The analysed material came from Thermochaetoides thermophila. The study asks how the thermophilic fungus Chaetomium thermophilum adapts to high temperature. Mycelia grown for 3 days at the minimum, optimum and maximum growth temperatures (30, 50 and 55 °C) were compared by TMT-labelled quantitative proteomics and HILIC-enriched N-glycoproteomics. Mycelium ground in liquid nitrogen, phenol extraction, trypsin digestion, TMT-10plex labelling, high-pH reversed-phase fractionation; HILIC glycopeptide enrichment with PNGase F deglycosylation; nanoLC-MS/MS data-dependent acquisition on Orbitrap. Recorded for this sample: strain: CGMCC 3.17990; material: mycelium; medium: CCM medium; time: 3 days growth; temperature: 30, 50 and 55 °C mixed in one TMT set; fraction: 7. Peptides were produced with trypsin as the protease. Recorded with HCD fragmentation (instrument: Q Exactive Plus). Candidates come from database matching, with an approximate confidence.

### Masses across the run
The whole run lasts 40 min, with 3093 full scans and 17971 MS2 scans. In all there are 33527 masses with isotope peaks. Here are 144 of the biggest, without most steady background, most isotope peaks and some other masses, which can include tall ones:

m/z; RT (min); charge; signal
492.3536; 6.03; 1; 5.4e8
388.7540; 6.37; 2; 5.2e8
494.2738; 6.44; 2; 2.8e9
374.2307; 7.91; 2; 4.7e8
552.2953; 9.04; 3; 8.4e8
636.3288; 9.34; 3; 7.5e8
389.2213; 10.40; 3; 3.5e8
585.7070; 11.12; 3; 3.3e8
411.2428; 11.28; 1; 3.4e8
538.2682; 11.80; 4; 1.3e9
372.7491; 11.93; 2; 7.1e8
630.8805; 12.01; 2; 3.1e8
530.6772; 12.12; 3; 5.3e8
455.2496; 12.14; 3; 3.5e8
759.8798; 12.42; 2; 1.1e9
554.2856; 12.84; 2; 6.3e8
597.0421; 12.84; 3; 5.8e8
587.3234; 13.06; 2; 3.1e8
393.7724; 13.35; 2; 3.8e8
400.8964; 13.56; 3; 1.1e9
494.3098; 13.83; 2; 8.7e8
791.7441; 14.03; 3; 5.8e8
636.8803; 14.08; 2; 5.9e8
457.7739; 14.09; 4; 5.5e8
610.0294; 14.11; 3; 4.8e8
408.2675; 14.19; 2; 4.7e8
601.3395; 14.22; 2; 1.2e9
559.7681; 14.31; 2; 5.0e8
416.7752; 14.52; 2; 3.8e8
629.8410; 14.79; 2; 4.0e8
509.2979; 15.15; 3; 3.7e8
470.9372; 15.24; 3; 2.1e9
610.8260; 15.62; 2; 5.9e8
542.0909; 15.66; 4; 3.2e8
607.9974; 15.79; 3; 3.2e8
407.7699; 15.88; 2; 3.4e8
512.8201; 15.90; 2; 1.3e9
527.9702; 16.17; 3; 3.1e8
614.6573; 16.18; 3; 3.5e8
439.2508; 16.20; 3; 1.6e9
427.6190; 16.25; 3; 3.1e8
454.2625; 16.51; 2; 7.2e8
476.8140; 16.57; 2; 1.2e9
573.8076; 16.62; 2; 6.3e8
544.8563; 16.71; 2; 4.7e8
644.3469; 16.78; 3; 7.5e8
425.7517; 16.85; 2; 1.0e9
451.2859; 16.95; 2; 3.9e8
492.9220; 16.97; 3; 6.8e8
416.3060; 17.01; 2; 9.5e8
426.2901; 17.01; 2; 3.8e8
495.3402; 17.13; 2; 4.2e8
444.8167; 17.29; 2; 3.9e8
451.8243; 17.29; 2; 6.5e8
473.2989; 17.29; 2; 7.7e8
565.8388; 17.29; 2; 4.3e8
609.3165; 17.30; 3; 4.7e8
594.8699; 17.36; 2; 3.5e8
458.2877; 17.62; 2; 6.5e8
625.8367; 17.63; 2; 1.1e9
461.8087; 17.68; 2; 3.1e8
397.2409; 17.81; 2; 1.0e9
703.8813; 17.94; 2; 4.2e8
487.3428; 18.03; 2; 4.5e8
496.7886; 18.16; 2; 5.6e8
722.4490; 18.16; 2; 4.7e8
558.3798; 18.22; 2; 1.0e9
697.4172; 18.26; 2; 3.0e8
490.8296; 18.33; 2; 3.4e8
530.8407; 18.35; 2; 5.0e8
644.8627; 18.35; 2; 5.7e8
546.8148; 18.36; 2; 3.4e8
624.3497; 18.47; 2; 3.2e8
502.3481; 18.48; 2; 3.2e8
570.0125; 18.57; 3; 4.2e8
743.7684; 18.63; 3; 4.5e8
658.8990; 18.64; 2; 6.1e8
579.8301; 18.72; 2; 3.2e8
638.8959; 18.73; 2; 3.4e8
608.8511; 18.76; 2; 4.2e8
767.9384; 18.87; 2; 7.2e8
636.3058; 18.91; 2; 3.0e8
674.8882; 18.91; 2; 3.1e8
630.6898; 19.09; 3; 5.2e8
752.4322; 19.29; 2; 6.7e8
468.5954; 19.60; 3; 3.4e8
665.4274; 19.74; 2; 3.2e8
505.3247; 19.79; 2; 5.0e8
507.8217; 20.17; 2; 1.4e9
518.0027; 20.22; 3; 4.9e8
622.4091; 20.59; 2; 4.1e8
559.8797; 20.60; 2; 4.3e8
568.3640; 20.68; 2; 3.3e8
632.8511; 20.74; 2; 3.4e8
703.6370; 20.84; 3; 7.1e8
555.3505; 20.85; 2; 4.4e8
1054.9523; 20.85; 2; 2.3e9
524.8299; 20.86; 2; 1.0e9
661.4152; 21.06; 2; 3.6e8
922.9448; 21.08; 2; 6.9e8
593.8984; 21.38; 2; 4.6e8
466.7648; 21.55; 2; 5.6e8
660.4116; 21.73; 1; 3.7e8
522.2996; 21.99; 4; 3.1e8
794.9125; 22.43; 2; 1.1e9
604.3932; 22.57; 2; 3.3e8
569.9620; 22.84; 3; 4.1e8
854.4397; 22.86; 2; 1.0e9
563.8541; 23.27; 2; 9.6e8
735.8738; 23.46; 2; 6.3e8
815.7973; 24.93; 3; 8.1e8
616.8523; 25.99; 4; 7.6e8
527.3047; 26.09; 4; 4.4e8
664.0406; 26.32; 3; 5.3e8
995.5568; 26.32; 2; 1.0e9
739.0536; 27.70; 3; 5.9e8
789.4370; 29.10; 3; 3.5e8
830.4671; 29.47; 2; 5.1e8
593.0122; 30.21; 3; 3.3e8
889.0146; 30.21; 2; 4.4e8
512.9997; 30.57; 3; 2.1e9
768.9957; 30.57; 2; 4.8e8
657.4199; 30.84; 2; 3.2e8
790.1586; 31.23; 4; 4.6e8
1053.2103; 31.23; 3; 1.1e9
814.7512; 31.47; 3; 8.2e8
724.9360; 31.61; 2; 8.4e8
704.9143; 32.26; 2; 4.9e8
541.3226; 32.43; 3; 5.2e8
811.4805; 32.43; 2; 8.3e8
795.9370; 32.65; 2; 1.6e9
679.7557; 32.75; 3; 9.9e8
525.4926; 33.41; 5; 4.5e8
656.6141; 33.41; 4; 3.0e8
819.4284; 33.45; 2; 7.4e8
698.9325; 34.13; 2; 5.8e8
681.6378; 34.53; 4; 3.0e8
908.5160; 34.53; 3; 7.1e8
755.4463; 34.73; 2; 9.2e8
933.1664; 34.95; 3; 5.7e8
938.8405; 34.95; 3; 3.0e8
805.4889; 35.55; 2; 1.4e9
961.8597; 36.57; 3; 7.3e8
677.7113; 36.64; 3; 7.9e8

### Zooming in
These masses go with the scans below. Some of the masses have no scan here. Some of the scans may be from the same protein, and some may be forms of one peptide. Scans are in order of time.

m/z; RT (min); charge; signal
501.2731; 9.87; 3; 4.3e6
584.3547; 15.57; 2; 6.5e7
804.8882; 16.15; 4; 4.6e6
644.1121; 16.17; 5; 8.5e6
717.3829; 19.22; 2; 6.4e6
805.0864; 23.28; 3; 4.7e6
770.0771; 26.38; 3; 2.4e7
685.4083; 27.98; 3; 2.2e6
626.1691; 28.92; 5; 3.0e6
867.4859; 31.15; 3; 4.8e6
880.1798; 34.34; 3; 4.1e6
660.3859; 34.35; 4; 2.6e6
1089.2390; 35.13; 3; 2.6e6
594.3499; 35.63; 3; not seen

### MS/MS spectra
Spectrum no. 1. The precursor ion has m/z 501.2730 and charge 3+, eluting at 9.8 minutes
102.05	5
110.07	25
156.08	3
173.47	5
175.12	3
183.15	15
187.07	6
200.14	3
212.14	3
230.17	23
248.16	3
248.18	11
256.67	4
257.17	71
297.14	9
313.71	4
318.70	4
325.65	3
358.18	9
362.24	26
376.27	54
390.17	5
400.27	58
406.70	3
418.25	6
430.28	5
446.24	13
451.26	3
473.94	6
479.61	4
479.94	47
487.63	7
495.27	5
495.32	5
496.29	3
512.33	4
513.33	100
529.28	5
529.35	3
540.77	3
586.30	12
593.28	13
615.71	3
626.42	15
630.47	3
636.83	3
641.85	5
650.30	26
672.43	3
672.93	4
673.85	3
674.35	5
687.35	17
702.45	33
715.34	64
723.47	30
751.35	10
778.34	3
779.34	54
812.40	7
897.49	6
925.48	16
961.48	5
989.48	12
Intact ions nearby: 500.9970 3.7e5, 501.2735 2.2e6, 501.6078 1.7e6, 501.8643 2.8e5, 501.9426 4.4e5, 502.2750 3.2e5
What it could be:
#1 (+229.16)-SEM(+15.99)GEPIHK(+229.16): firm
From: Fatty acid synthase subunit beta (CTHT_0037750, G0S867, Chaetomium thermophilum)
What each peak is:
102.05	5	imm(E)
110.07	25	imm(H)
156.08	3	n/a
173.47	5	n/a
175.12	3	n/a
183.15	15	n/a
187.07	6	int. GE
200.14	3	n/a
212.14	3	n/a
230.17	23	whole tag
248.16	3	n/a
248.18	11	n/a
256.67	4	n/a
257.17	71	y2²⁺
297.14	9	n/a
313.71	4	y3²⁺
318.70	4	n/a
325.65	3	n/a
358.18	9	n/a
362.24	26	y4²⁺
376.27	54	y1
390.17	5	n/a
400.27	58	n/a
406.70	3	n/a
418.25	6	a2
430.28	5	n/a
446.24	13	b2
451.26	3	n/a
473.94	6	n/a
479.61	4	n/a
479.94	47	precursor-CH4SO³⁺
487.63	7	n/a
495.27	5	precursor-H2O³⁺
495.32	5	y2-H2O
496.29	3	n/a
512.33	4	n/a
513.33	100	y2
529.28	5	b3-CH4SO
529.35	3	n/a
540.77	3	n/a
586.30	12	b4-CH4SO
593.28	13	b3
615.71	3	n/a
626.42	15	y3
630.47	3	n/a
636.83	3	n/a
641.85	5	n/a
650.30	26	b4
672.43	3	n/a
672.93	4	n/a
673.85	3	n/a
674.35	5	n/a
687.35	17	n/a
702.45	33	n/a
715.34	64	b5-CH4SO
723.47	30	y4
751.35	10	a5
778.34	3	n/a
779.34	54	b5
812.40	7	b6-CH4SO
897.49	6	n/a
925.48	16	b7-CH4SO
961.48	5	a7
989.48	12	b7

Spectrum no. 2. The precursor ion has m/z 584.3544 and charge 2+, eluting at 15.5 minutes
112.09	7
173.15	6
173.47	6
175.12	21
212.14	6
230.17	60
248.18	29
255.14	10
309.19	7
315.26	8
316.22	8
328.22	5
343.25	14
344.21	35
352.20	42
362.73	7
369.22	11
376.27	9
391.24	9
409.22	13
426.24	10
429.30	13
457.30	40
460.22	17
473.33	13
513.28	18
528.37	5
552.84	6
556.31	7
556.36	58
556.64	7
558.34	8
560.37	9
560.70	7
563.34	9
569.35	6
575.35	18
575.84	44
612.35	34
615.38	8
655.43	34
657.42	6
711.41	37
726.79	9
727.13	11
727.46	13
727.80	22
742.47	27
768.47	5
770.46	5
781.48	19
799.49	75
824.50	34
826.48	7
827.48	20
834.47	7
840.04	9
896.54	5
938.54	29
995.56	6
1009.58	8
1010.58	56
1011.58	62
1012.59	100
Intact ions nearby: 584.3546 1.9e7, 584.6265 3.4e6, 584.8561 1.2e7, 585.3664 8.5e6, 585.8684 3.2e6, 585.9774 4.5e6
What it could be:
#1 (+229.16)-NLVVSGPPR: firm
From: Fatty acid synthase subunit beta (CTHT_0037750, G0S867, Chaetomium thermophilum)
What each peak is:
112.09	7	imm(R-NH3)
173.15	6	n/a
173.47	6	n/a
175.12	21	y1
212.14	6	n/a
230.17	60	whole tag
248.18	29	n/a
255.14	10	y2-NH3
309.19	7	n/a
315.26	8	n/a
316.22	8	a1
328.22	5	n/a
343.25	14	n/a
344.21	35	b1
352.20	42	y3-NH3
362.73	7	n/a
369.22	11	y3
376.27	9	n/a
391.24	9	n/a
409.22	13	y4-NH3
426.24	10	y4
429.30	13	a2
457.30	40	b2
460.22	17	n/a
473.33	13	n/a
513.28	18	y5
528.37	5	a3
552.84	6	n/a
556.31	7	n/a
556.36	58	b3
556.64	7	n/a
558.34	8	n/a
560.37	9	n/a
560.70	7	n/a
563.34	9	n/a
569.35	6	n/a
575.35	18	precursor-H2O²⁺
575.84	44	precursor-NH3²⁺
612.35	34	y6
615.38	8	n/a
655.43	34	b4
657.42	6	n/a
711.41	37	y7
726.79	9	n/a
727.13	11	n/a
727.46	13	n/a
727.80	22	n/a
742.47	27	b5
768.47	5	n/a
770.46	5	n/a
781.48	19	b6-H2O
799.49	75	b6
824.50	34	y8
826.48	7	n/a
827.48	20	n/a
834.47	7	n/a
840.04	9	n/a
896.54	5	b7
938.54	29	n/a
995.56	6	n/a
1009.58	8	n/a
1010.58	56	n/a
1011.58	62	n/a
1012.59	100	n/a

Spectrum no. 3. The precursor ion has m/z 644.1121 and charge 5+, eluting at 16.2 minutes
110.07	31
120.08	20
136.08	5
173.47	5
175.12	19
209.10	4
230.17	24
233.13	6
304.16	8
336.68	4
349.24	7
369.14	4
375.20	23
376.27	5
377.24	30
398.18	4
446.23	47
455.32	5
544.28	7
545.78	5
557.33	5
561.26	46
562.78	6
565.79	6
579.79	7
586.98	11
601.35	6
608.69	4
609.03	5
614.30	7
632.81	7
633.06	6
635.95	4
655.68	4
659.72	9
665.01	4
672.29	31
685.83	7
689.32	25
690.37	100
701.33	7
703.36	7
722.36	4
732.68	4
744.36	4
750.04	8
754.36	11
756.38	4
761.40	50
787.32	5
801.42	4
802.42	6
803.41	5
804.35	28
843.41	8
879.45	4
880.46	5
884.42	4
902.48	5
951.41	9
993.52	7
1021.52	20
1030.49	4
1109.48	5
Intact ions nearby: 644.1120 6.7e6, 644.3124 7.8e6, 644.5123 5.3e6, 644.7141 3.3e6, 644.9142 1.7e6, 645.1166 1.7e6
What it could be:
#1 (+229.16)-FPTDAPYHAGDK(+229.16)PHDGTFDQDAAER: firm
From: Ubiquitin carboxyl-terminal hydrolase (CTHT_0067960, G0SGY0, Chaetomium thermophilum)
What each peak is:
110.07	31	imm(H)
120.08	20	imm(F)
136.08	5	imm(Y)
173.47	5	n/a
175.12	19	y1
209.10	4	int. HA
230.17	24	whole tag
233.13	6	n/a
304.16	8	y2
336.68	4	n/a
349.24	7	a1
369.14	4	n/a
375.20	23	y3
376.27	5	n/a
377.24	30	b1
398.18	4	int. PYH
446.23	47	y4
455.32	5	int. K(+229.16)P
544.28	7	n/a
545.78	5	n/a
557.33	5	b3-H2O
561.26	46	y5
562.78	6	n/a
565.79	6	n/a
579.79	7	b8²⁺
586.98	11	b12³⁺
601.35	6	int. AGDK(+229.16)
608.69	4	n/a
609.03	5	n/a
614.30	7	n/a
632.81	7	n/a
633.06	6	n/a
635.95	4	n/a
655.68	4	n/a
659.72	9	n/a
665.01	4	b14³⁺
672.29	31	y6-NH3
685.83	7	n/a
689.32	25	y6
690.37	100	b4
701.33	7	b11²⁺
703.36	7	b15³⁺
722.36	4	b16³⁺
732.68	4	y18³⁺
744.36	4	n/a
750.04	8	n/a
754.36	11	n/a
756.38	4	n/a
761.40	50	b5
787.32	5	y7-NH3
801.42	4	n/a
802.42	6	n/a
803.41	5	n/a
804.35	28	y7
843.41	8	b19³⁺
879.45	4	n/a
880.46	5	n/a
884.42	4	n/a
902.48	5	n/a
951.41	9	y8
993.52	7	a7
1021.52	20	b7
1030.49	4	n/a
1109.48	5	y10

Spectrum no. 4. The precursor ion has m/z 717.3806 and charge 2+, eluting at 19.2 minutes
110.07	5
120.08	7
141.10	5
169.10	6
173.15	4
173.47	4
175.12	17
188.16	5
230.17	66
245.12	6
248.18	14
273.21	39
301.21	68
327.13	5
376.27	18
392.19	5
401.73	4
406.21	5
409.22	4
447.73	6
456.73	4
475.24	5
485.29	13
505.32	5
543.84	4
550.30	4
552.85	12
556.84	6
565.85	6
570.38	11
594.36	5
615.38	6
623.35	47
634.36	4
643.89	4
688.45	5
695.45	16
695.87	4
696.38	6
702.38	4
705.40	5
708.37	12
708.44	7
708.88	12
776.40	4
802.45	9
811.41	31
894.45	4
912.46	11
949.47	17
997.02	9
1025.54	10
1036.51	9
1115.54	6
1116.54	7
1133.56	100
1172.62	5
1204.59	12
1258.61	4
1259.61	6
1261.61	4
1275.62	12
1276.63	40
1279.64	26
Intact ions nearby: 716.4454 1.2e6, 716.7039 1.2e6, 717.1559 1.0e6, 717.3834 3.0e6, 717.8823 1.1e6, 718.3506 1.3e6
What it could be:
#1 (+229.16)-APSPNDTLFSR: firm
From: F-box domain-containing protein (CTHT_0046600, G0S9P2, Chaetomium thermophilum)
What each peak is:
110.07	5	n/a
120.08	7	imm(F)
141.10	5	n/a
169.10	6	n/a
173.15	4	n/a
173.47	4	n/a
175.12	17	y1
188.16	5	n/a
230.17	66	whole tag
245.12	6	y2-NH3
248.18	14	n/a
273.21	39	a1
301.21	68	b1
327.13	5	int. PND
376.27	18	n/a
392.19	5	y3-NH3
401.73	4	n/a
406.21	5	n/a
409.22	4	y3
447.73	6	n/a
456.73	4	n/a
475.24	5	y8²⁺
485.29	13	b3
505.32	5	n/a
543.84	4	n/a
550.30	4	n/a
552.85	12	n/a
556.84	6	n/a
565.85	6	n/a
570.38	11	n/a
594.36	5	n/a
615.38	6	n/a
623.35	47	y5
634.36	4	n/a
643.89	4	n/a
688.45	5	n/a
695.45	16	n/a
695.87	4	n/a
696.38	6	b5
702.38	4	n/a
705.40	5	n/a
708.37	12	precursor-H2O²⁺
708.44	7	n/a
708.88	12	precursor-H2O²⁺ iso1
776.40	4	n/a
802.45	9	n/a
811.41	31	b6
894.45	4	b7-H2O
912.46	11	b7
949.47	17	y8
997.02	9	n/a
1025.54	10	b8
1036.51	9	y9
1115.54	6	y10-H2O
1116.54	7	y10-NH3
1133.56	100	y10
1172.62	5	b9
1204.59	12	n/a
1258.61	4	n/a
1259.61	6	n/a
1261.61	4	n/a
1275.62	12	n/a
1276.63	40	n/a
1279.64	26	n/a

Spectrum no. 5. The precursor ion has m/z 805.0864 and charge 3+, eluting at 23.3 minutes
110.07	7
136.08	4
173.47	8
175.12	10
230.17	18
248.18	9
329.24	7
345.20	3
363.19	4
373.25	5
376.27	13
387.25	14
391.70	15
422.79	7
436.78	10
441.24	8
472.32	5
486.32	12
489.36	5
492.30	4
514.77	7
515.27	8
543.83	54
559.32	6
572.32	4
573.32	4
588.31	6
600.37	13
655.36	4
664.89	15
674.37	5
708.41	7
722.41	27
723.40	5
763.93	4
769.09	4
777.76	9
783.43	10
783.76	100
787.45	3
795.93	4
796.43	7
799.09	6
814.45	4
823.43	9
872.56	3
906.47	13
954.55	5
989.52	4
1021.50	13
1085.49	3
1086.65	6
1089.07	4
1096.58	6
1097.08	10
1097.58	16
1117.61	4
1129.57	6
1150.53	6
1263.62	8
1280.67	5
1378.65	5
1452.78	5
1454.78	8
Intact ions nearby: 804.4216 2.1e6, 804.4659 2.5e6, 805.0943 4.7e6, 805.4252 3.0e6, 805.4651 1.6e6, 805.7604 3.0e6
What it could be:
#1 (+229.16)-K(+229.16)GEVVDLEDM(+15.99)TYGEVVR: good
From: Fatty acid synthase subunit beta (CTHT_0037750, G0S867, Chaetomium thermophilum)
What each peak is:
110.07	7	n/a
136.08	4	imm(Y)
173.47	8	n/a
175.12	10	y1
230.17	18	whole tag
248.18	9	n/a
329.24	7	n/a
345.20	3	n/a
363.19	4	n/a
373.25	5	y3
376.27	13	n/a
387.25	14	b3²⁺
391.70	15	n/a
422.79	7	n/a
436.78	10	b4²⁺
441.24	8	n/a
472.32	5	n/a
486.32	12	b5²⁺
489.36	5	n/a
492.30	4	n/a
514.77	7	n/a
515.27	8	n/a
543.83	54	b6²⁺
559.32	6	y5
572.32	4	n/a
573.32	4	n/a
588.31	6	n/a
600.37	13	b7²⁺
655.36	4	n/a
664.89	15	b8²⁺
674.37	5	n/a
708.41	7	n/a
722.41	27	b9²⁺
723.40	5	n/a
763.93	4	n/a
769.09	4	n/a
777.76	9	n/a
783.43	10	n/a
783.76	100	precursor-CH4SO³⁺
787.45	3	n/a
795.93	4	b10²⁺
796.43	7	b10²⁺ iso1
799.09	6	precursor-H2O³⁺
814.45	4	n/a
823.43	9	y7
872.56	3	b4
906.47	13	y8-CH4SO
954.55	5	n/a
989.52	4	n/a
1021.50	13	y9-CH4SO
1085.49	3	y9
1086.65	6	b6
1089.07	4	n/a
1096.58	6	n/a
1097.08	10	n/a
1097.58	16	n/a
1117.61	4	n/a
1129.57	6	n/a
1150.53	6	y10-CH4SO
1263.62	8	y11-CH4SO
1280.67	5	n/a
1378.65	5	y12-CH4SO
1452.78	5	n/a
1454.78	8	n/a

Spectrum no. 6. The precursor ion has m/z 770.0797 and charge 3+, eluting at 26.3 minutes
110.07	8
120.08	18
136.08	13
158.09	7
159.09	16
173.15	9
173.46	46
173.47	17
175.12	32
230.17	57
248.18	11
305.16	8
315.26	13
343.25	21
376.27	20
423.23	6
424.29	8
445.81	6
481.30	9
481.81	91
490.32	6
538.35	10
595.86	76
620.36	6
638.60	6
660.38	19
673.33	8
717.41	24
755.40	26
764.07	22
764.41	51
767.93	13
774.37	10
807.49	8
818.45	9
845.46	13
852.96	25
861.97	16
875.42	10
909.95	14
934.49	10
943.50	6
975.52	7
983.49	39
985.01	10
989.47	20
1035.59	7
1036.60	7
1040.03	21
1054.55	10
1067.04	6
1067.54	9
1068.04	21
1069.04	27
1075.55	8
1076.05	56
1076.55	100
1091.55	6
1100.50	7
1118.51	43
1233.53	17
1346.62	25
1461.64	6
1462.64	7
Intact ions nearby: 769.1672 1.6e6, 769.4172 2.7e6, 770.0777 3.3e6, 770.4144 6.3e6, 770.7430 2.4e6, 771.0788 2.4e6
What it could be:
#1 (+229.16)-IFK(+229.16)DIDENTTSYTFR: firm
From: Fatty acid synthase subunit beta (CTHT_0037750, G0S867, Chaetomium thermophilum)
What each peak is:
110.07	8	n/a
120.08	18	imm(F)
136.08	13	imm(Y)
158.09	7	y1-NH3
159.09	16	n/a
173.15	9	n/a
173.46	46	n/a
173.47	17	n/a
175.12	32	y1
230.17	57	whole tag
248.18	11	n/a
305.16	8	y2-NH3
315.26	13	a1
343.25	21	b1
376.27	20	n/a
423.23	6	y3
424.29	8	b3²⁺
445.81	6	n/a
481.30	9	n/a
481.81	91	b4²⁺
490.32	6	b2
538.35	10	b5²⁺
595.86	76	b6²⁺
620.36	6	int. FK(+229.16)D
638.60	6	n/a
660.38	19	b7²⁺
673.33	8	y5
717.41	24	b8²⁺
755.40	26	n/a
764.07	22	precursor-H2O³⁺
764.41	51	precursor-NH3³⁺
767.93	13	b9²⁺
774.37	10	y6
807.49	8	n/a
818.45	9	b10²⁺
845.46	13	n/a
852.96	25	b11-H2O²⁺
861.97	16	b11²⁺
875.42	10	y7
909.95	14	y13²⁺
934.49	10	b12-H2O²⁺
943.50	6	b12²⁺
975.52	7	n/a
983.49	39	y14²⁺
985.01	10	b13-H2O²⁺
989.47	20	y8
1035.59	7	n/a
1036.60	7	n/a
1040.03	21	n/a
1054.55	10	n/a
1067.04	6	n/a
1067.54	9	n/a
1068.04	21	n/a
1069.04	27	n/a
1075.55	8	n/a
1076.05	56	n/a
1076.55	100	n/a
1091.55	6	n/a
1100.50	7	y9-H2O
1118.51	43	y9
1233.53	17	y10
1346.62	25	y11
1461.64	6	y12
1462.64	7	y12 iso1

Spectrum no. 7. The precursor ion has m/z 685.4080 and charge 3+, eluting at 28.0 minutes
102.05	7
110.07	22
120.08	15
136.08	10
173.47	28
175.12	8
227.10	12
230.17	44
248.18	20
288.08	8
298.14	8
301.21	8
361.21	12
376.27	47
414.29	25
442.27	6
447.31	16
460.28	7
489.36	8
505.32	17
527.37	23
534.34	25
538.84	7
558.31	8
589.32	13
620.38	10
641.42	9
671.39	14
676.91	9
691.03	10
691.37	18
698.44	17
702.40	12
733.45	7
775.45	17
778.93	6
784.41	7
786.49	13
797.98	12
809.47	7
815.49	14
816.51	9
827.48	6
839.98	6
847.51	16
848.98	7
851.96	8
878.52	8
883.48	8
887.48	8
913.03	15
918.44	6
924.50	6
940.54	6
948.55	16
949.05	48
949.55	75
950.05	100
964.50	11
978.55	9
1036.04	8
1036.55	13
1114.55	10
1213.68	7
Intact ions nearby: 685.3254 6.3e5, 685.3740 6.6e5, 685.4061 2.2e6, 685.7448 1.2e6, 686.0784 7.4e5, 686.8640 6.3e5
What it could be:
#1 (+229.16)-MVELLYVK(+229.16)DEK(+229.16): firm
From: Fatty acid synthase subunit beta (CTHT_0037750, G0S867, Chaetomium thermophilum)
What each peak is:
102.05	7	imm(E)
110.07	22	n/a
120.08	15	n/a
136.08	10	imm(Y)
173.47	28	n/a
175.12	8	n/a
227.10	12	n/a
230.17	44	whole tag
248.18	20	n/a
288.08	8	n/a
298.14	8	n/a
301.21	8	n/a
361.21	12	b1
376.27	47	y1
414.29	25	n/a
442.27	6	b2-H2O
447.31	16	n/a
460.28	7	b2
489.36	8	n/a
505.32	17	y2
527.37	23	n/a
534.34	25	n/a
538.84	7	y5²⁺
558.31	8	n/a
589.32	13	b3
620.38	10	n/a
641.42	9	n/a
671.39	14	n/a
676.91	9	y7²⁺
691.03	10	n/a
691.37	18	n/a
698.44	17	n/a
702.40	12	b4
733.45	7	y8²⁺
775.45	17	b9²⁺
778.93	6	n/a
784.41	7	n/a
786.49	13	n/a
797.98	12	y9²⁺
809.47	7	n/a
815.49	14	b5
816.51	9	n/a
827.48	6	n/a
839.98	6	b10²⁺
847.51	16	y10²⁺
848.98	7	n/a
851.96	8	n/a
878.52	8	n/a
883.48	8	n/a
887.48	8	n/a
913.03	15	n/a
918.44	6	n/a
924.50	6	n/a
940.54	6	n/a
948.55	16	n/a
949.05	48	n/a
949.55	75	n/a
950.05	100	n/a
964.50	11	n/a
978.55	9	b6
1036.04	8	n/a
1036.55	13	n/a
1114.55	10	n/a
1213.68	7	n/a

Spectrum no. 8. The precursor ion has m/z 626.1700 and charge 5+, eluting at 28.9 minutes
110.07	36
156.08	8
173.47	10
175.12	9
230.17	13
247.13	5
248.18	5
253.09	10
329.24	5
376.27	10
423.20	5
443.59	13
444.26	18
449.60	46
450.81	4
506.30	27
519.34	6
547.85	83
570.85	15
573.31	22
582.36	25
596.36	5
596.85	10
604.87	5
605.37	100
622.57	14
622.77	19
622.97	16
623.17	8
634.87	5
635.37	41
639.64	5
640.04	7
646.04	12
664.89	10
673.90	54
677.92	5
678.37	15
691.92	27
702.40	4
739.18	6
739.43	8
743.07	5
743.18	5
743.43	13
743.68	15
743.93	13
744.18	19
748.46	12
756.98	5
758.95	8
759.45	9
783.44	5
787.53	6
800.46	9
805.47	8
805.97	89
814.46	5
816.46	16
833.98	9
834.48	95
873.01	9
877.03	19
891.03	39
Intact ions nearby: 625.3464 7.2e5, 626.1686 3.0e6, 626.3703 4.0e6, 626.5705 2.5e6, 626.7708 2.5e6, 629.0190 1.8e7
What it could be:
#1 (+229.16)-VDEPIK(+229.16)EILDGIHN(+0.98)GHIAALK(+229.16)R: firm
From: Fatty acid synthase subunit beta (CTHT_0037750, G0S867, Chaetomium thermophilum)
What each peak is:
110.07	36	imm(H)
156.08	8	n/a
173.47	10	n/a
175.12	9	y1
230.17	13	whole tag
247.13	5	n/a
248.18	5	n/a
253.09	10	int. HN(+0.98)
329.24	5	b1
376.27	10	n/a
423.20	5	int. DGIH
443.59	13	n/a
444.26	18	b2
449.60	46	y10³⁺
450.81	4	y6²⁺
506.30	27	y12³⁺
519.34	6	y7²⁺
547.85	83	y8²⁺
570.85	15	b6²⁺
573.31	22	b3
582.36	25	n/a
596.36	5	n/a
596.85	10	y9-NH3²⁺
604.87	5	n/a
605.37	100	y9²⁺
622.57	14	precursor-H2O⁵⁺
622.77	19	precursor-NH3⁵⁺
622.97	16	precursor-NH3⁵⁺ iso1
623.17	8	precursor-NH3⁵⁺ iso2
634.87	5	n/a
635.37	41	b7²⁺
639.64	5	n/a
640.04	7	b13³⁺
646.04	12	n/a
664.89	10	n/a
673.90	54	y10²⁺
677.92	5	n/a
678.37	15	b14³⁺
691.92	27	b8²⁺
702.40	4	n/a
739.18	6	n/a
739.43	8	n/a
743.07	5	b16³⁺
743.18	5	n/a
743.43	13	n/a
743.68	15	n/a
743.93	13	n/a
744.18	19	n/a
748.46	12	b9²⁺
756.98	5	n/a
758.95	8	y12²⁺
759.45	9	y12²⁺ iso1
783.44	5	b5
787.53	6	y5
800.46	9	n/a
805.47	8	n/a
805.97	89	b10²⁺
814.46	5	n/a
816.46	16	y13²⁺
833.98	9	n/a
834.48	95	b11²⁺
873.01	9	y14²⁺
877.03	19	n/a
891.03	39	b12²⁺

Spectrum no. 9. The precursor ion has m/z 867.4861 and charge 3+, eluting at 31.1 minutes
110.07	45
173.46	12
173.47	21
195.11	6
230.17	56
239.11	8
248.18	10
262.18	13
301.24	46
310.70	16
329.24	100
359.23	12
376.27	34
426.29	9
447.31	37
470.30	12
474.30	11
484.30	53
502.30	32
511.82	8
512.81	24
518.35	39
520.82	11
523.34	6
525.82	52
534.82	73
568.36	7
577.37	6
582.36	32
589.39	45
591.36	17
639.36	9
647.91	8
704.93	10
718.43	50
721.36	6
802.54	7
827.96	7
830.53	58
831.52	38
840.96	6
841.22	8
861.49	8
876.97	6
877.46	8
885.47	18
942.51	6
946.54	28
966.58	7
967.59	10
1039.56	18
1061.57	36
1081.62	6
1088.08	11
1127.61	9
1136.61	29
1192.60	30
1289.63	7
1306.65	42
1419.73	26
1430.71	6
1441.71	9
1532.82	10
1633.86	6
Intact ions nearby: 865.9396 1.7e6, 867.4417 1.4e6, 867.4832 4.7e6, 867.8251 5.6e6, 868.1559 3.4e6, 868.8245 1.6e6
What it could be:
#1 (+229.16)-VPPPPLHTLLNMDDIEAAAK(+229.16): firm
From: L-lactate dehydrogenase (cytochrome) (CTHT_0003700, G0RZP5, Chaetomium thermophilum)
What each peak is:
110.07	45	imm(H)
173.46	12	n/a
173.47	21	n/a
195.11	6	int. PP
230.17	56	whole tag
239.11	8	int. HT
248.18	10	n/a
262.18	13	n/a
301.24	46	a1
310.70	16	n/a
329.24	100	b1
359.23	12	n/a
376.27	34	y1
426.29	9	b2
447.31	37	y2
470.30	12	n/a
474.30	11	n/a
484.30	53	b7²⁺
502.30	32	int. PPPPL
511.82	8	n/a
512.81	24	n/a
518.35	39	y3
520.82	11	n/a
523.34	6	b3
525.82	52	b8-H2O²⁺
534.82	73	b8²⁺
568.36	7	n/a
577.37	6	n/a
582.36	32	b9-H2O²⁺
589.39	45	y4
591.36	17	b9²⁺
639.36	9	int. PPPPLH
647.91	8	b10²⁺
704.93	10	b11²⁺
718.43	50	y5
721.36	6	n/a
802.54	7	a6
827.96	7	b13²⁺
830.53	58	b6
831.52	38	y6
840.96	6	n/a
841.22	8	n/a
861.49	8	precursor-H2O³⁺
876.97	6	n/a
877.46	8	n/a
885.47	18	b14²⁺
942.51	6	y15²⁺
946.54	28	y7
966.58	7	n/a
967.59	10	b7
1039.56	18	y17²⁺
1061.57	36	y8
1081.62	6	n/a
1088.08	11	y18²⁺
1127.61	9	y19-H2O²⁺
1136.61	29	y19²⁺
1192.60	30	y9
1289.63	7	y10-NH3
1306.65	42	y10
1419.73	26	y11
1430.71	6	n/a
1441.71	9	n/a
1532.82	10	y12
1633.86	6	y13

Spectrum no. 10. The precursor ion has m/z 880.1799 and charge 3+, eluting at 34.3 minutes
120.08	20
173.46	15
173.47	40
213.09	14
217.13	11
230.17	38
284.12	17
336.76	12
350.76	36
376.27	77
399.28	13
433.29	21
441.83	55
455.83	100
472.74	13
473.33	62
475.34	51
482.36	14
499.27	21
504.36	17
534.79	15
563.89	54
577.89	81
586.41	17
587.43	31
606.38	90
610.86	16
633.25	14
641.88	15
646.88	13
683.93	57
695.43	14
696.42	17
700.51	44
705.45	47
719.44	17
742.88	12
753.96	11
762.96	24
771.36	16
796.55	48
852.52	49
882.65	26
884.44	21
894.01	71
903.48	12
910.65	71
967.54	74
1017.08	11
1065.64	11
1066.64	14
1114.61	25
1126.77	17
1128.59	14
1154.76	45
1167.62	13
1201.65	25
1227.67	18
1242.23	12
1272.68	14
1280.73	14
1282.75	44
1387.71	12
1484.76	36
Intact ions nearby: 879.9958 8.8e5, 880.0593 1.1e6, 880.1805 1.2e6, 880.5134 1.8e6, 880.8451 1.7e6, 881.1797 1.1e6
What it could be:
#1 (+229.16)-K(+229.16)LPLPFPDASFDFVMVK(+229.16): firm
From: Methyltransferase domain-containing protein (CTHT_0068510, G0SH32, Chaetomium thermophilum)
What each peak is:
120.08	20	imm(F)
173.46	15	n/a
173.47	40	n/a
213.09	14	int. PD
217.13	11	n/a
230.17	38	whole tag
284.12	17	int. PDA
336.76	12	n/a
350.76	36	b2²⁺
376.27	77	y1
399.28	13	b3²⁺
433.29	21	n/a
441.83	55	n/a
455.83	100	b4²⁺
472.74	13	n/a
473.33	62	n/a
475.34	51	y2
482.36	14	n/a
499.27	21	n/a
504.36	17	b5²⁺
534.79	15	n/a
563.89	54	n/a
577.89	81	b6²⁺
586.41	17	n/a
587.43	31	b1
606.38	90	y3
610.86	16	n/a
633.25	14	int. PDASFD
641.88	15	n/a
646.88	13	n/a
683.93	57	b8²⁺
695.43	14	n/a
696.42	17	n/a
700.51	44	b2
705.45	47	y4
719.44	17	b9²⁺
742.88	12	y11²⁺
753.96	11	b10-H2O²⁺
762.96	24	b10²⁺
771.36	16	n/a
796.55	48	n/a
852.52	49	y5
882.65	26	a4
884.44	21	n/a
894.01	71	b12²⁺
903.48	12	n/a
910.65	71	b4
967.54	74	y6
1017.08	11	b14²⁺
1065.64	11	n/a
1066.64	14	n/a
1114.61	25	y7
1126.77	17	a6
1128.59	14	n/a
1154.76	45	b6
1167.62	13	n/a
1201.65	25	y8
1227.67	18	n/a
1242.23	12	n/a
1272.68	14	y9
1280.73	14	n/a
1282.75	44	n/a
1387.71	12	y10
1484.76	36	y11

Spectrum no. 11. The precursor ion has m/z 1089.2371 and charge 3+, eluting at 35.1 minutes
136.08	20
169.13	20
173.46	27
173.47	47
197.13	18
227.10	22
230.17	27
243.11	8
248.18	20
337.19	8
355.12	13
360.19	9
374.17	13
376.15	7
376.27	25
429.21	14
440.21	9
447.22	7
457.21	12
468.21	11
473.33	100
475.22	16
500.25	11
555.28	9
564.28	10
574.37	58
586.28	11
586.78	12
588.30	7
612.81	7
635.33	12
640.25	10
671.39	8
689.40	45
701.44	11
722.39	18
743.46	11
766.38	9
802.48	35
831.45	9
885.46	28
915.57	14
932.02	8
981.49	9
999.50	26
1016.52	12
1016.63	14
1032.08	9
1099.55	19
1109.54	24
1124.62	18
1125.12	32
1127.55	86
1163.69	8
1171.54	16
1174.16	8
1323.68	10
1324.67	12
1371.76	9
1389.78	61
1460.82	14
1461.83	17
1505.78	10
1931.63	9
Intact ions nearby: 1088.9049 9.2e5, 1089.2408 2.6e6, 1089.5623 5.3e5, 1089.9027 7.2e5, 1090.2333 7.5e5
What it could be: no reliable match

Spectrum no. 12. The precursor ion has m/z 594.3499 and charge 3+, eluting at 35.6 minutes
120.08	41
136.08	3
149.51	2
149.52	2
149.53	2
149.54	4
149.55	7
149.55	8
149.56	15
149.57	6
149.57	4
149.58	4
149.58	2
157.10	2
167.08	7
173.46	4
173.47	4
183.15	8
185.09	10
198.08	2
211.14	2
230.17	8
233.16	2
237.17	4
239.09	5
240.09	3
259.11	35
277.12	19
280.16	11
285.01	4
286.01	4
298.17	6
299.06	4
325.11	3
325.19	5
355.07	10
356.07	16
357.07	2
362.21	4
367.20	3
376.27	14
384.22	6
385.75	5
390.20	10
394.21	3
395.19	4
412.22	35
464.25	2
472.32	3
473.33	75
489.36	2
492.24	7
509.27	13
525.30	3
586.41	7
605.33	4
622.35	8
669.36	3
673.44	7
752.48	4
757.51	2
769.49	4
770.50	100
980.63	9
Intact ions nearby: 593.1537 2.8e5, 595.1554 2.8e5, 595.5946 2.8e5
What it could be:
#1 (+42.01)-SFLPSLNPIPSLPK(+229.16): firm
From: Putative phospholipase (CTHT_0065290, G0SG73, Chaetomium thermophilum)
What each peak is:
120.08	41	imm(F)
136.08	3	n/a
149.51	2	n/a
149.52	2	n/a
149.53	2	n/a
149.54	4	n/a
149.55	7	n/a
149.55	8	n/a
149.56	15	n/a
149.57	6	n/a
149.57	4	n/a
149.58	4	n/a
149.58	2	n/a
157.10	2	int. PS-CO
167.08	7	int. PS-H2O
173.46	4	n/a
173.47	4	n/a
183.15	8	int. LP-CO
185.09	10	int. PS
198.08	2	n/a
211.14	2	int. LP
230.17	8	whole tag
233.16	2	n/a
237.17	4	y2²⁺
239.09	5	n/a
240.09	3	n/a
259.11	35	b2-H2O
277.12	19	b2
280.16	11	int. LPS-H2O
285.01	4	n/a
286.01	4	n/a
298.17	6	int. LPS
299.06	4	n/a
325.11	3	n/a
325.19	5	int. LNP
355.07	10	n/a
356.07	16	n/a
357.07	2	n/a
362.21	4	a3
367.20	3	n/a
376.27	14	y1
384.22	6	n/a
385.75	5	y5²⁺
390.20	10	b3
394.21	3	n/a
395.19	4	n/a
412.22	35	int. PSLN
464.25	2	n/a
472.32	3	n/a
473.33	75	y2
489.36	2	n/a
492.24	7	n/a
509.27	13	int. PSLNP
525.30	3	n/a
586.41	7	y3
605.33	4	n/a
622.35	8	int. PSLNPI
669.36	3	b6-H2O
673.44	7	y4
752.48	4	y5-H2O
757.51	2	n/a
769.49	4	n/a
770.50	100	y5
980.63	9	y7

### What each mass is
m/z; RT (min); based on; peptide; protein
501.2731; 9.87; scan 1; (+229.16)-SEM(+15.99)GEPIHK(+229.16); Fatty acid synthase subunit beta (G0S867)
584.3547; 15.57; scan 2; (+229.16)-NLVVSGPPR; Fatty acid synthase subunit beta (G0S867)
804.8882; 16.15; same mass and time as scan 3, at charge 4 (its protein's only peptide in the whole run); (+229.16)-FPTDAPYHAGDK(+229.16)PHDGTFDQDAAER; Ubiquitin carboxyl-terminal hydrolase (G0SGY0) (rests on one peptide)
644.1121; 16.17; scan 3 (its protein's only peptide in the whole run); (+229.16)-FPTDAPYHAGDK(+229.16)PHDGTFDQDAAER; Ubiquitin carboxyl-terminal hydrolase (G0SGY0) (rests on one peptide)
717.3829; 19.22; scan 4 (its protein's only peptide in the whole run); (+229.16)-APSPNDTLFSR; F-box domain-containing protein (G0S9P2) (rests on one peptide)
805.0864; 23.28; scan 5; (+229.16)-K(+229.16)GEVVDLEDM(+15.99)TYGEVVR; Fatty acid synthase subunit beta (G0S867)
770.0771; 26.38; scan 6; (+229.16)-IFK(+229.16)DIDENTTSYTFR; Fatty acid synthase subunit beta (G0S867)
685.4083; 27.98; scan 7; (+229.16)-MVELLYVK(+229.16)DEK(+229.16); Fatty acid synthase subunit beta (G0S867)
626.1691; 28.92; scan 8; (+229.16)-VDEPIK(+229.16)EILDGIHN(+0.98)GHIAALK(+229.16)R; Fatty acid synthase subunit beta (G0S867)
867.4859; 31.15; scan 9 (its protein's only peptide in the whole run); (+229.16)-VPPPPLHTLLNMDDIEAAAK(+229.16); L-lactate dehydrogenase (cytochrome) (G0RZP5) (rests on one peptide)
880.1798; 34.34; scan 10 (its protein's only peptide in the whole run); (+229.16)-K(+229.16)LPLPFPDASFDFVMVK(+229.16); Methyltransferase domain-containing protein (G0SH32) (rests on one peptide)
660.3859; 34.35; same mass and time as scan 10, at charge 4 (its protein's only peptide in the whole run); (+229.16)-K(+229.16)LPLPFPDASFDFVMVK(+229.16); Methyltransferase domain-containing protein (G0SH32) (rests on one peptide)
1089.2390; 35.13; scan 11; no label; -
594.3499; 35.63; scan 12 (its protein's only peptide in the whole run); (+42.01)-SFLPSLNPIPSLPK(+229.16); Putative phospholipase (G0SG73) (rests on one peptide)

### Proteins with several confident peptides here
- Scans 1, 2, 5, 6, 7 and 8: 6 peptides of Fatty acid synthase subunit beta (CTHT_0037750, G0S867, Chaetomium thermophilum). These scans cover residues 388-396, 860-868, 921-937, 939-949, 1080-1101 and 1783-1797 of its 2122 residues.